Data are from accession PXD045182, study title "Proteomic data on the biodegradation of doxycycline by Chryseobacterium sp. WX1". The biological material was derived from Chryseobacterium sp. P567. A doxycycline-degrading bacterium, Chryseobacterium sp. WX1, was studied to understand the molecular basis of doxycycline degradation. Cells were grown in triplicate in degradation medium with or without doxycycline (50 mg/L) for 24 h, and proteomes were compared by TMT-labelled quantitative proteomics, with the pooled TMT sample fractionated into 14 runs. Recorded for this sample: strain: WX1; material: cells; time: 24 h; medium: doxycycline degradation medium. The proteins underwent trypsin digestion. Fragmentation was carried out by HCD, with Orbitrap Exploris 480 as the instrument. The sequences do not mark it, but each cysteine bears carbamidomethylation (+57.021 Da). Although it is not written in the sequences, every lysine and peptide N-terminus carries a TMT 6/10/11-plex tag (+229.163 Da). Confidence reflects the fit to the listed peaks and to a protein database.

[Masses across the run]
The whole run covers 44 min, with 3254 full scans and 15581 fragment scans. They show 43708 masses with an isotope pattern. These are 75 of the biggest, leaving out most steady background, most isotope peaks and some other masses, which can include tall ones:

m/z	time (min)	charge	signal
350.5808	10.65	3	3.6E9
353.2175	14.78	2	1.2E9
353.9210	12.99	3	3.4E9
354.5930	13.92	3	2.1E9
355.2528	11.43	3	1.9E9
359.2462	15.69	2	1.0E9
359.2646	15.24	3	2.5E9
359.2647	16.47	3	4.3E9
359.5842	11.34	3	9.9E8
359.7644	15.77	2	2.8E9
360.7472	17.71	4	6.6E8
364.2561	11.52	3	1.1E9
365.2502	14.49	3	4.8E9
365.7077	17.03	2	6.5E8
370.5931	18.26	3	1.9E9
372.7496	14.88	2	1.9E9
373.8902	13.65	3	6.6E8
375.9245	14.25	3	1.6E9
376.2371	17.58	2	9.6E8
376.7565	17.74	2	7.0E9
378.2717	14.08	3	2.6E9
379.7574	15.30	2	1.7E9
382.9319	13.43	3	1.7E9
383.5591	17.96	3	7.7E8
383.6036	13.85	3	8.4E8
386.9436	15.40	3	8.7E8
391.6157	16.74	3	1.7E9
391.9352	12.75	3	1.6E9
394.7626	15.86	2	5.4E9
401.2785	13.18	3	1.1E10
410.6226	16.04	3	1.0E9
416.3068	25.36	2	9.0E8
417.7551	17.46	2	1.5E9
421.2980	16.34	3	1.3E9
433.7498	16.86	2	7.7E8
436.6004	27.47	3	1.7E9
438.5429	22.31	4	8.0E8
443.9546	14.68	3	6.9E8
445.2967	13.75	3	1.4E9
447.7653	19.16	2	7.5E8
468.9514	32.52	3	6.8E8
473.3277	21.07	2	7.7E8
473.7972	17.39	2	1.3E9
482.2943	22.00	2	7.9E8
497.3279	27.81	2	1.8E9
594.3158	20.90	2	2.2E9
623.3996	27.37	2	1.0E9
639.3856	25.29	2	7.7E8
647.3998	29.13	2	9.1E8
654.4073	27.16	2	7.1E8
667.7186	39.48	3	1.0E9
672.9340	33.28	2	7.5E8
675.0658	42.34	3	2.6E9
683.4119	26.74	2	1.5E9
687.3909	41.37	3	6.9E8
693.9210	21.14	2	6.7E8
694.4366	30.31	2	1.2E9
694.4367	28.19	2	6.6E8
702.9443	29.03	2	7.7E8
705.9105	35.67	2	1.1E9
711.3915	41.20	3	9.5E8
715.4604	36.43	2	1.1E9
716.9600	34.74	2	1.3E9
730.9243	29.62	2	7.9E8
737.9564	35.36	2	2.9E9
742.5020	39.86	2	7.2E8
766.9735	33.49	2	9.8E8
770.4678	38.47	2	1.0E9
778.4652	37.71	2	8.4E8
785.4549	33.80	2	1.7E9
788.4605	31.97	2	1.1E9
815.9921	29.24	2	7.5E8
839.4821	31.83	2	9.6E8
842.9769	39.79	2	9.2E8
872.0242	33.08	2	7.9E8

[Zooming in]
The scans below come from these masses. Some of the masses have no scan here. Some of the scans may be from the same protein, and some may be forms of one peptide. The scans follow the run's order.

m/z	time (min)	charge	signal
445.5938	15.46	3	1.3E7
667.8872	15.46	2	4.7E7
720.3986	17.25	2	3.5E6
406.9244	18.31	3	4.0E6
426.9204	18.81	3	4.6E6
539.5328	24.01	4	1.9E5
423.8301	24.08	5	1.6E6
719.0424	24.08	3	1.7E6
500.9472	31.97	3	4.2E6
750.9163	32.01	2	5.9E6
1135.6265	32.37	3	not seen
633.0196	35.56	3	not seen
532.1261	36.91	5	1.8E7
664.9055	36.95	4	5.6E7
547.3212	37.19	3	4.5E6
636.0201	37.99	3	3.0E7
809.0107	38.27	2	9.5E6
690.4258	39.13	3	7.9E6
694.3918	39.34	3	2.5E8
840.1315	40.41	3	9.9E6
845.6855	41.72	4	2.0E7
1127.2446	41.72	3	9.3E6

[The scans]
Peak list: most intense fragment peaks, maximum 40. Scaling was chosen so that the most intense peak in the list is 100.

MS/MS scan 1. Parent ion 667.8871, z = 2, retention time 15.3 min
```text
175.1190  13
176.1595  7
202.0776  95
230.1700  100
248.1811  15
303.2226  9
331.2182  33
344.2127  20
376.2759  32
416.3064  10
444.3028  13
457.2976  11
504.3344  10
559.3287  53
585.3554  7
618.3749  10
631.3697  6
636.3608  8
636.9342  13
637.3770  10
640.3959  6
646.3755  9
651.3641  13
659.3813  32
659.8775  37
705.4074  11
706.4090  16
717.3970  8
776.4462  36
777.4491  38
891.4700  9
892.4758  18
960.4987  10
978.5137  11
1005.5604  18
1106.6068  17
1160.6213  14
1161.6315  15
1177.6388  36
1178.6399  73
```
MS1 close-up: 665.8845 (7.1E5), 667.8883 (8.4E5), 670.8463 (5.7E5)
Interpretation: TIDASNQK - very strong
Assigned peaks: tag ion (230.1700), a1 (303.2226), b1 (331.2182), y1 (376.2759), a2 (416.3064), b2 (444.3028), y2 (504.3344), b3 (559.3287), y3 (618.3749), y4 (705.4074), b5 (717.3970), y5 (776.4462), y6 (891.4700)

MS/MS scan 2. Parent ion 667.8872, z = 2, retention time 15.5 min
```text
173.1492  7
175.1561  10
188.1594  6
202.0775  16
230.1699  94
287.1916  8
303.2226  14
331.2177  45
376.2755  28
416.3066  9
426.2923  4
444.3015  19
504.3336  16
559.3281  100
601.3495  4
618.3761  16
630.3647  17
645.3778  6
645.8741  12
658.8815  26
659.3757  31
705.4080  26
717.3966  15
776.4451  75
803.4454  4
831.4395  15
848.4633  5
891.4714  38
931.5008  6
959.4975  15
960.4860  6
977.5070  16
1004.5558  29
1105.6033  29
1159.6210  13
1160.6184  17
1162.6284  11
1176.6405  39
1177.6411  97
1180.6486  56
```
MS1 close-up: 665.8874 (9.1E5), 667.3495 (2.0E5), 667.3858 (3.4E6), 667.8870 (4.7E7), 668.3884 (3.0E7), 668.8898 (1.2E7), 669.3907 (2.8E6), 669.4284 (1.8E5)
Same precursor as scan 1 and at about the same time. Shared peaks include scan 1's b3, b5, y1, y2, y3, y4, y5 and y6.
Interpretation: TIDASNQK - very strong
Assigned peaks: tag ion (230.1699), a1 (303.2226), b1 (331.2177), y1 (376.2755), a2 (416.3066), b2-H2O (426.2923), b2 (444.3015), y2 (504.3336), b3 (559.3281), y3-NH3 (601.3495), y3 (618.3761), b4 (630.3647), prec-H2O²⁺ (658.8815), prec-NH3²⁺ (659.3757), y4 (705.4080), b5 (717.3966), y5 (776.4451), a6 (803.4454), b6 (831.4395), y6 (891.4714), a7 (931.5008), b7 (959.4975), y7 (1004.5558)

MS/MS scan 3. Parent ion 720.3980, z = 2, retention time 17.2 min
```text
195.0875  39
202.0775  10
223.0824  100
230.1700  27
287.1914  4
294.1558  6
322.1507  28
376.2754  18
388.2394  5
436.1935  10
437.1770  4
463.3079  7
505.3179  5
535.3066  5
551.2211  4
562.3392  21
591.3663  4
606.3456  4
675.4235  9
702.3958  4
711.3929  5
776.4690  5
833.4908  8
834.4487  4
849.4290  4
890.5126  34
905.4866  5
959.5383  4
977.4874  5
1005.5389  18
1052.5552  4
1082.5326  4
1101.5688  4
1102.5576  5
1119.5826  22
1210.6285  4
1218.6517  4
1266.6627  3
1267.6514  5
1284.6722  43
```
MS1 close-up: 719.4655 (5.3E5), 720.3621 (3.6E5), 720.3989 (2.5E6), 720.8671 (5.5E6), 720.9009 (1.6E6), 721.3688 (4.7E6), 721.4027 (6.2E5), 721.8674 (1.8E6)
Interpretation: GTFADQQSK - very strong
Assigned peaks: tag ion (230.1700), b1 (287.1914), y1 (376.2754), b2 (388.2394), y2 (463.3079), b3 (535.3066), y3 (591.3663), b4 (606.3456), y4-NH3 (702.3958), prec-H2O²⁺ (711.3929), y5 (834.4487), b6 (849.4290), y6 (905.4866), b7 (977.4874), y7 (1052.5552)

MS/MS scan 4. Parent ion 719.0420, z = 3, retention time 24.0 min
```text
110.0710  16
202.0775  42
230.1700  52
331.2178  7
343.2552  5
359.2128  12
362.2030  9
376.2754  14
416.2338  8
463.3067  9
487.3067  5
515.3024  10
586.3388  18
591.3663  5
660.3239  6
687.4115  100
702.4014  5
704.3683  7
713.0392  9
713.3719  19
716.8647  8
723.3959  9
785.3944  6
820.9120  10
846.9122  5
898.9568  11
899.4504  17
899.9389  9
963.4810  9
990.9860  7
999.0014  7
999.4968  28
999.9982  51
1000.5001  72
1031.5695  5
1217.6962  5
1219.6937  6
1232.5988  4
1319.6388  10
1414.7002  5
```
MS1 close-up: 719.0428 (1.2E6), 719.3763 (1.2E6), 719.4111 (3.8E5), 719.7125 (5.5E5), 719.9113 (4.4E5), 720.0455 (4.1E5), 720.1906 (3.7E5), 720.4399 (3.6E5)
Against scan 3, the neutral mass is about 715.32 Da heavier. The peaks in common include that scan's y1, y2 and y3.
Interpretation: EGVAHLSGTFADQQSK, carrying a sodium ion in place of a proton (+21.982 Da) at an undetermined site - strong
Assigned peaks: imm. H (110.0710), tag ion (230.1700), a1 (331.2178), b1 (359.2128), b5²⁺ (362.2030), y1 (376.2754), b2 (416.2338), y2 (463.3067), a3 (487.3067), b3 (515.3024), b4 (586.3388), y3 (591.3663), y10²⁺ (660.3239), y4-NH3 (702.4014), prec-H2O³⁺ (713.0392), prec-NH3³⁺ (713.3719), y11²⁺ (716.8647), b5 (723.3959), y12²⁺ (785.3944), y13²⁺ (820.9120), b14²⁺ (846.9122), y15²⁺ (898.9568), y15²⁺ M+1 (899.4504), y9 (1232.5988), y10 (1319.6388), y11-H2O (1414.7002)

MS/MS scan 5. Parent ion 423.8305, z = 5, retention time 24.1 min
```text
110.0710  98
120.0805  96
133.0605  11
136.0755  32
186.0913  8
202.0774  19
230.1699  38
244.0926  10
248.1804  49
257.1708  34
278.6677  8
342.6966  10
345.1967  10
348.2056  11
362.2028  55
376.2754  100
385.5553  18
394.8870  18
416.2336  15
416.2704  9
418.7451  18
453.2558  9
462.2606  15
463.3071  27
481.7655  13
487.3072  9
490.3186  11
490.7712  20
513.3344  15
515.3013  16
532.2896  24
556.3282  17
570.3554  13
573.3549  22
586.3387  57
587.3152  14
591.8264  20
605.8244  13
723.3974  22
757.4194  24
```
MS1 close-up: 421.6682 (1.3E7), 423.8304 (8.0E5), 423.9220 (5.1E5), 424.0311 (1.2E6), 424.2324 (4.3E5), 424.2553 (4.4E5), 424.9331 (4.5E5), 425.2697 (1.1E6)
Interpretation: none found

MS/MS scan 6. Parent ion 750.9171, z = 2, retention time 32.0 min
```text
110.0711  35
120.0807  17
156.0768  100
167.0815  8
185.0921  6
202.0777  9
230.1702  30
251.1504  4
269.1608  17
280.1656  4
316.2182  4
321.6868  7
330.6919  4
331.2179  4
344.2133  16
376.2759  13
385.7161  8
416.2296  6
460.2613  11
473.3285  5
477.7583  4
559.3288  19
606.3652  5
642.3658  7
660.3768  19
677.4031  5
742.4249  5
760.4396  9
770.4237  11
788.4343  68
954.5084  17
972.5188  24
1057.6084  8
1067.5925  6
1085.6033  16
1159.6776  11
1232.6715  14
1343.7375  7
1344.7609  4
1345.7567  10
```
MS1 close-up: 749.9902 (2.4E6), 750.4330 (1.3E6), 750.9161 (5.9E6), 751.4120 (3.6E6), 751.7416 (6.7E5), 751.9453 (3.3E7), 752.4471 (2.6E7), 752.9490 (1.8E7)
Interpretation: TEVTQPSIFIH - very strong
Assigned peaks: imm. H (110.0711), imm. F (120.0807), y1 (156.0768), int(PS-H2O) (167.0815), int(PS) (185.0921), tag ion (230.1702), y2-H2O (251.1504), y2 (269.1608), b1 (331.2179), y3 (416.2296), b2 (460.2613), b3 (559.3288), b4-H2O (642.3658), b4 (660.3768), a5 (760.4396), b5-H2O (770.4237), b5 (788.4343), b7-H2O (954.5084), b7 (972.5188), a8 (1057.6084), b8-H2O (1067.5925), b8 (1085.6033), b9 (1232.6715), b10 (1345.7567)

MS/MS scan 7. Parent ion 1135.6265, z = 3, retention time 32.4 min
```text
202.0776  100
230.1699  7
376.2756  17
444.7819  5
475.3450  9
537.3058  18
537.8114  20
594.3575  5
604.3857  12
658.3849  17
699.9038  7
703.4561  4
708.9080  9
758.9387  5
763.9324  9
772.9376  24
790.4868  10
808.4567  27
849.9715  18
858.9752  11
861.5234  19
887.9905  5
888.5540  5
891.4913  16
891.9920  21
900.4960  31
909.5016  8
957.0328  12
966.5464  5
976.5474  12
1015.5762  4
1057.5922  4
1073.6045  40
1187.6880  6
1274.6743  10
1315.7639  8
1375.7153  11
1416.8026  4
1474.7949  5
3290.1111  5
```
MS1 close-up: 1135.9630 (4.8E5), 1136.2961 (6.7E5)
Interpretation: KVSDADLQTQATTIVTSNPN[+0.9840]ASVEVK - very strong
Assigned peaks: tag ion (230.1699), y1 (376.2756), b4²⁺ (444.7819), y2 (475.3450), y8²⁺ (537.3058), b6²⁺ (537.8114), b7²⁺ (594.3575), y3 (604.3857), b8²⁺ (658.3849), b9-H2O²⁺ (699.9038), y4 (703.4561), b9²⁺ (708.9080), b10-H2O²⁺ (763.9324), b10²⁺ (772.9376), y5 (790.4868), b11²⁺ (808.4567), b12-H2O²⁺ (849.9715), b12²⁺ (858.9752), y6 (861.5234), b4 (888.5540), b13-H2O²⁺ (900.4960), b13²⁺ (909.5016), b14-H2O²⁺ (957.0328), y7 (976.5474), b15²⁺ (1015.5762), b6-NH3 (1057.5922), y8 (1073.6045), b7 (1187.6880), y10 (1274.6743), b8 (1315.7639), y11 (1375.7153), b9 (1416.8026), y12 (1474.7949)

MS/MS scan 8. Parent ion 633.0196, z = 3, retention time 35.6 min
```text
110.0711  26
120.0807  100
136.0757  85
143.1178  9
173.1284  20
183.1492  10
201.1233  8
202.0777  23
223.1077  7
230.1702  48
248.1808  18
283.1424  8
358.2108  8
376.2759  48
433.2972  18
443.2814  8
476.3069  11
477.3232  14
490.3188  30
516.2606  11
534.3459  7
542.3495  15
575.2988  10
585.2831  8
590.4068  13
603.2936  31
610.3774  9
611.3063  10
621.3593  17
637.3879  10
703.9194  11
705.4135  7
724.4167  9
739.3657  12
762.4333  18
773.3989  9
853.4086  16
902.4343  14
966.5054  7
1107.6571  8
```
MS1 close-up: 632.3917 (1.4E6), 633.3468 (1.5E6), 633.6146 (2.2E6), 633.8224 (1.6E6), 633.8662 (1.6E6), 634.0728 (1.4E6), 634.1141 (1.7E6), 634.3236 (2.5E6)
Interpretation: VFPGQGSQFVGMGK - weak
Assigned peaks: imm. F (120.0807), tag ion (230.1702), int(PGQ) (283.1424), y1 (376.2759), y2 (433.2972), b2 (476.3069), y4 (621.3593)

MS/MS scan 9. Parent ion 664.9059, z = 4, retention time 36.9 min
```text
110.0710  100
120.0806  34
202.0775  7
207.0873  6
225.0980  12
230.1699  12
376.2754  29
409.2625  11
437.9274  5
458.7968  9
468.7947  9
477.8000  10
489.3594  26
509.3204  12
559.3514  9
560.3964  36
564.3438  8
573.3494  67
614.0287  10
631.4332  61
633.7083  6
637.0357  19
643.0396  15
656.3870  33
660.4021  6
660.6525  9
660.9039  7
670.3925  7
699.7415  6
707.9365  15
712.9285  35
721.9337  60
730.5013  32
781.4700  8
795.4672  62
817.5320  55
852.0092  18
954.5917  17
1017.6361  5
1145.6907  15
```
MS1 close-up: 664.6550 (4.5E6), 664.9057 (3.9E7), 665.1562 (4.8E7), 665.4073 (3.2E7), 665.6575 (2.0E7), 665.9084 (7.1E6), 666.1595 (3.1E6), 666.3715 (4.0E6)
Interpretation: KTEVTQPSIFIHSVAALK - very strong
Assigned peaks: imm. H (110.0710), imm. F (120.0806), int(HS-H2O) (207.0873), int(HS) (225.0980), tag ion (230.1699), y1 (376.2754), b3²⁺ (409.2625), b4²⁺ (458.7968), y7-H2O²⁺ (468.7947), y7²⁺ (477.8000), y2 (489.3594), b5²⁺ (509.3204), y3 (560.3964), b6-H2O²⁺ (564.3438), b6²⁺ (573.3494), b12³⁺ (614.0287), y4 (631.4332), b13³⁺ (643.0396), b8-H2O²⁺ (656.3870), prec-H2O⁴⁺ (660.4021), prec-NH3⁴⁺ (660.6525), prec-NH3⁴⁺ M+1 (660.9039), b15³⁺ (699.7415), y11²⁺ (707.9365), b9-H2O²⁺ (712.9285), b9²⁺ (721.9337), y5 (730.5013), b10²⁺ (795.4672), b11²⁺ (852.0092), y7 (954.5917), b5 (1017.6361), b6 (1145.6907)

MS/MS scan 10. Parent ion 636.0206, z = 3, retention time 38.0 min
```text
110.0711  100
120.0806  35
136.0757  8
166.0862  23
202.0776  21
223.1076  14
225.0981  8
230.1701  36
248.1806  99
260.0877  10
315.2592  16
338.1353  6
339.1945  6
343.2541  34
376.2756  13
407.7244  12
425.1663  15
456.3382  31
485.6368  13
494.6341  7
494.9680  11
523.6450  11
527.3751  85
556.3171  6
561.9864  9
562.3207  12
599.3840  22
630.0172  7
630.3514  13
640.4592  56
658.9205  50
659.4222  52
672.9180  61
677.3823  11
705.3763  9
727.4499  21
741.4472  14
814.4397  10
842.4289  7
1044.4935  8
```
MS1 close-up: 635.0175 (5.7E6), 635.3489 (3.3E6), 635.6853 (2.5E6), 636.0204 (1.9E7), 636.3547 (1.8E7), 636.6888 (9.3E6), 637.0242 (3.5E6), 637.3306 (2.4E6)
Interpretation: unidentified

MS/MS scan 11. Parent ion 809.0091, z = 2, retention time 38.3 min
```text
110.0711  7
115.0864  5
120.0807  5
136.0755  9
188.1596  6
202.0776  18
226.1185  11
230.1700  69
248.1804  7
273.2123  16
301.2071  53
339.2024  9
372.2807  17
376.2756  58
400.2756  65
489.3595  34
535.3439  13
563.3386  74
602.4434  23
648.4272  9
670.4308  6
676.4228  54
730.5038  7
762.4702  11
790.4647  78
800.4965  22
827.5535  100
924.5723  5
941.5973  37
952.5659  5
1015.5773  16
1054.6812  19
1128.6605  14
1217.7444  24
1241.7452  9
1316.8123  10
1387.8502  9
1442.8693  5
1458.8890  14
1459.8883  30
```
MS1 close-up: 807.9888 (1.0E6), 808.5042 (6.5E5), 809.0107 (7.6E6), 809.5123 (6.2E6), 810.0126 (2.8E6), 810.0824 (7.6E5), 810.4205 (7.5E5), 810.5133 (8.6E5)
Interpretation: AVYLNPQLLK - very strong
Assigned peaks: imm. Y (136.0755), int(PQ) (226.1185), tag ion (230.1700), a1 (273.2123), b1 (301.2071), int(PQL) (339.2024), a2 (372.2807), y1 (376.2756), b2 (400.2756), y2 (489.3595), a3 (535.3439), b3 (563.3386), y3 (602.4434), a4 (648.4272), b4 (676.4228), y4 (730.5038), a5 (762.4702), b5 (790.4647), prec-NH3²⁺ (800.4965), y5 (827.5535), y6-NH3 (924.5723), y6 (941.5973), b7 (1015.5773), y7 (1054.6812), b8 (1128.6605), y8 (1217.7444), b9 (1241.7452), y9 (1316.8123)

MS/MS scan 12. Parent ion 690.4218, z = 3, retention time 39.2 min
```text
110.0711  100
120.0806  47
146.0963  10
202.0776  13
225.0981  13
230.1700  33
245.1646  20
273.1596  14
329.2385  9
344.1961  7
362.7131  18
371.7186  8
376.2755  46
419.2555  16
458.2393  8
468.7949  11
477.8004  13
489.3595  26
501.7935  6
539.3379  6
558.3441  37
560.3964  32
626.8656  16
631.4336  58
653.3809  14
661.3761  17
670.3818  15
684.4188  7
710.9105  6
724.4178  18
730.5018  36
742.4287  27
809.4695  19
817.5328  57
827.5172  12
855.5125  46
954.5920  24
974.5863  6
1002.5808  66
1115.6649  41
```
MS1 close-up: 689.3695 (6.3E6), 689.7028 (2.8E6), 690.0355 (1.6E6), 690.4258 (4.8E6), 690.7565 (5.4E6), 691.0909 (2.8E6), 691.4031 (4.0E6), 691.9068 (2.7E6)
Against scan 9, this peptide measures about 587.35 Da lighter. Shared peaks include scan 9's y1, y2, y3, y4, y5, y7 and y7²⁺. Shifted by that mass: that scan's b6 to 558.3441 (b3 here).
Interpretation: VTQPSIFIHSVAALK - very strong
Assigned peaks: imm. H (110.0711), imm. F (120.0806), int(HS) (225.0981), tag ion (230.1700), b1 (329.2385), y1 (376.2755), y7-H2O²⁺ (468.7949), y7²⁺ (477.8004), y2 (489.3595), b3 (558.3441), y3 (560.3964), b9²⁺ (626.8656), y4 (631.4336), b10-H2O²⁺ (661.3761), b10²⁺ (670.3818), prec-H2O³⁺ (684.4188), b11-H2O²⁺ (710.9105), b5-H2O (724.4178), y5 (730.5018), b5 (742.4287), y6 (817.5328), a6 (827.5172), b6 (855.5125), y7 (954.5920), a7 (974.5863), b7 (1002.5808), b8 (1115.6649)

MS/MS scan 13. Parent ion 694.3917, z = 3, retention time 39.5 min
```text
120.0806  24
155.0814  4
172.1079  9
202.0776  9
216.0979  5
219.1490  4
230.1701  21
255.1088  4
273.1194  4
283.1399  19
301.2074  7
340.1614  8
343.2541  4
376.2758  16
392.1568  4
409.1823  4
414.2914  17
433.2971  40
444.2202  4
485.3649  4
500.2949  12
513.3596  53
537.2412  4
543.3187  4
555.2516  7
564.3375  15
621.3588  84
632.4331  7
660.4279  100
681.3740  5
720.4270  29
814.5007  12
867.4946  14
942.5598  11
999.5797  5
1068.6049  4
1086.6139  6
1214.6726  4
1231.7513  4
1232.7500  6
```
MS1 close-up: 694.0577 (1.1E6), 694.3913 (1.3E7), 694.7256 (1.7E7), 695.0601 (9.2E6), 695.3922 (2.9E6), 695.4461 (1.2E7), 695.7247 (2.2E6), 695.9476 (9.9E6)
Interpretation: ALVFPGQGSQFVGMGK - very strong
Assigned peaks: imm. F (120.0806), int(PG) (155.0814), int(SQ) (216.0979), tag ion (230.1701), int(QGS-H2O) (255.1088), int(QGS) (273.1194), int(PGQ) (283.1399), b1 (301.2074), int(PGQG) (340.1614), y1 (376.2758), b2 (414.2914), y2 (433.2971), a3 (485.3649), b3 (513.3596), int(PGQGSQ) (555.2516), y3 (564.3375), y4 (621.3588), a4 (632.4331), b4 (660.4279), y5 (720.4270), b6 (814.5007), y6 (867.4946), b7 (942.5598), b8 (999.5797), b9-H2O (1068.6049), b9 (1086.6139), b10 (1214.6726)

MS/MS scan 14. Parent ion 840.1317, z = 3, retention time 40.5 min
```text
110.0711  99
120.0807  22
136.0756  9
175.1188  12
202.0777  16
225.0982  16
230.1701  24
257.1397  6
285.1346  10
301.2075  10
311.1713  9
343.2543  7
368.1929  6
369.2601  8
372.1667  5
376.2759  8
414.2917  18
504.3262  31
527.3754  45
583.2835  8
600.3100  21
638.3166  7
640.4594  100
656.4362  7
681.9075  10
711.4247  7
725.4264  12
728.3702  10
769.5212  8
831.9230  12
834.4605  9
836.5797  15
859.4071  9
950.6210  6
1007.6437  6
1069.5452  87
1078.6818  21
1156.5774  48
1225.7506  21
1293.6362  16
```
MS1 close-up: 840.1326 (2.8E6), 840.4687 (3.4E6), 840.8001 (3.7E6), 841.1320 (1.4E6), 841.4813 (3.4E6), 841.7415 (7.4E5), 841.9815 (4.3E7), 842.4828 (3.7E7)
Interpretation: ALLLPVNGAFHSPLMQPAQER - very strong
Assigned peaks: imm. H (110.0711), imm. F (120.0807), y1 (175.1188), int(HS) (225.0982), tag ion (230.1701), int(FH-CO) (257.1397), int(FH) (285.1346), b1 (301.2075), int(PVN) (311.1713), int(PVNG) (368.1929), int(FHS) (372.1667), b2 (414.2917), b3 (527.3754), y5-NH3 (583.2835), y5 (600.3100), y11-H2O²⁺ (638.3166), b4 (640.4594), b11²⁺ (681.9075), b12²⁺ (725.4264), y6 (728.3702), prec-NH3³⁺ (834.4605), b6 (836.5797), y7 (859.4071), b7 (950.6210), b8 (1007.6437), y9 (1069.5452), b9 (1078.6818), y10 (1156.5774), b10 (1225.7506), y11 (1293.6362)

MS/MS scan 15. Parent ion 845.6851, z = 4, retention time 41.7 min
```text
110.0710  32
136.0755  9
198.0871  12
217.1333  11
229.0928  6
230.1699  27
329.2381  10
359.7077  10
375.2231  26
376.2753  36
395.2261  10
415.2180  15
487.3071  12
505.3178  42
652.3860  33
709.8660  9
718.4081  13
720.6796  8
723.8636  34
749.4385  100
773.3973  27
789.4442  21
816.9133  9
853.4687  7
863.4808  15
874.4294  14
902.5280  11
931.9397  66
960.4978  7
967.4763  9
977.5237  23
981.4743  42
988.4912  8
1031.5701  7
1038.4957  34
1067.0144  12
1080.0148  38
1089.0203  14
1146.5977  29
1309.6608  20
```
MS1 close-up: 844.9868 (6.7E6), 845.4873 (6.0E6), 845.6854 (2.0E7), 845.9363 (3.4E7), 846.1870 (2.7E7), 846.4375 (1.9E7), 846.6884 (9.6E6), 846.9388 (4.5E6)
Interpretation: VFNQAIEDYHVSDDVNTLINNPFEK - very strong
Assigned peaks: imm. H (110.0710), imm. Y (136.0755), int(NN) (229.0928), tag ion (230.1699), b1 (329.2381), y4²⁺ (375.2231), y1 (376.2753), y2-H2O (487.3071), y2 (505.3178), y3 (652.3860), b4 (718.4081), b10²⁺ (723.8636), y4 (749.4385), b11²⁺ (773.3973), b5 (789.4442), b12²⁺ (816.9133), y5 (863.4808), b13²⁺ (874.4294), b6 (902.5280), b14²⁺ (931.9397), y6-NH3 (960.4978), y6 (977.5237), b15²⁺ (981.4743), b7 (1031.5701), b16²⁺ (1038.4957), b17-H2O²⁺ (1080.0148), b17²⁺ (1089.0203), b8 (1146.5977), b9 (1309.6608)

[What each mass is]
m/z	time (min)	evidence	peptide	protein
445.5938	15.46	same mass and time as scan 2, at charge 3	TIDASNQK	DUF4254 domain-containing protein (A0A411DSK4)
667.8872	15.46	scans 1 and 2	TIDASNQK	DUF4254 domain-containing protein (A0A411DSK4)
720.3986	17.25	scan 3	GTFADQQSK	BON domain-containing protein (A0A411DJK4)
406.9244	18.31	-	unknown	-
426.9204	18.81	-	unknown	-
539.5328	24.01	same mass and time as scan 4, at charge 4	EGVAHLSGTFADQQSK with a sodium ion in place of a proton (+21.982 Da); the site is not settled	a variant or close relative of BON domain-containing protein (A0A411DJK4)
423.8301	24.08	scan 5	unknown	-
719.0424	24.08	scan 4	EGVAHLSGTFADQQSK plus a sodium ion in place of a proton (+21.982 Da), site not determined	a variant or close relative of BON domain-containing protein (A0A411DJK4)
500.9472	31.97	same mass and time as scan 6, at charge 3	TEVTQPSIFIH	fabD
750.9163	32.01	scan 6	TEVTQPSIFIH	fabD
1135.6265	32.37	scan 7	KVSDADLQTQATTIVTSNPN[+0.9840]ASVEVK	BON domain-containing protein (A0A411DJK4)
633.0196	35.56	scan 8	VFPGQGSQFVGMGK (uncertain)	fabD, if the peptide is right
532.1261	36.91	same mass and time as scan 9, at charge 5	KTEVTQPSIFIHSVAALK	fabD
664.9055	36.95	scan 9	KTEVTQPSIFIHSVAALK	fabD
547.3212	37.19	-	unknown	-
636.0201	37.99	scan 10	unknown	-
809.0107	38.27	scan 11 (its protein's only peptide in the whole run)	AVYLNPQLLK	histidine kinase (A0A411DNV7) (rests on one peptide)
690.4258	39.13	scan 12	VTQPSIFIHSVAALK	fabD
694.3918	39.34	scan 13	ALVFPGQGSQFVGMGK	fabD
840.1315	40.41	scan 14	ALLLPVNGAFHSPLMQPAQER	fabD
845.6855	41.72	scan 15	VFNQAIEDYHVSDDVNTLINNPFEK	DUF4254 domain-containing protein (A0A411DSK4)
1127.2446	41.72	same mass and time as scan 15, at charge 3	VFNQAIEDYHVSDDVNTLINNPFEK	DUF4254 domain-containing protein (A0A411DSK4)

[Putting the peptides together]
- Scans 1, 2 and 15: 2 peptides of DUF4254 domain-containing protein (EU348_19860, A0A411DSK4, Chryseobacterium indologenes). These scans cover residues 10-34 and 74-81 of its 204 residues.
- Scans 3, 4 and 7: 3 peptides of BON domain-containing protein (EU348_04810, A0A411DJK4, Chryseobacterium indologenes) or of its close relatives.
- Scans 6, 9, 12, 13 and 14: 5 peptides of Malonyl CoA-acyl carrier protein transacylase (fabD, A0A411DR06, Chryseobacterium indologenes). These scans cover residues 3-18, 56-73 and 184-204 of its 291 residues. Scan 8 may belong here too.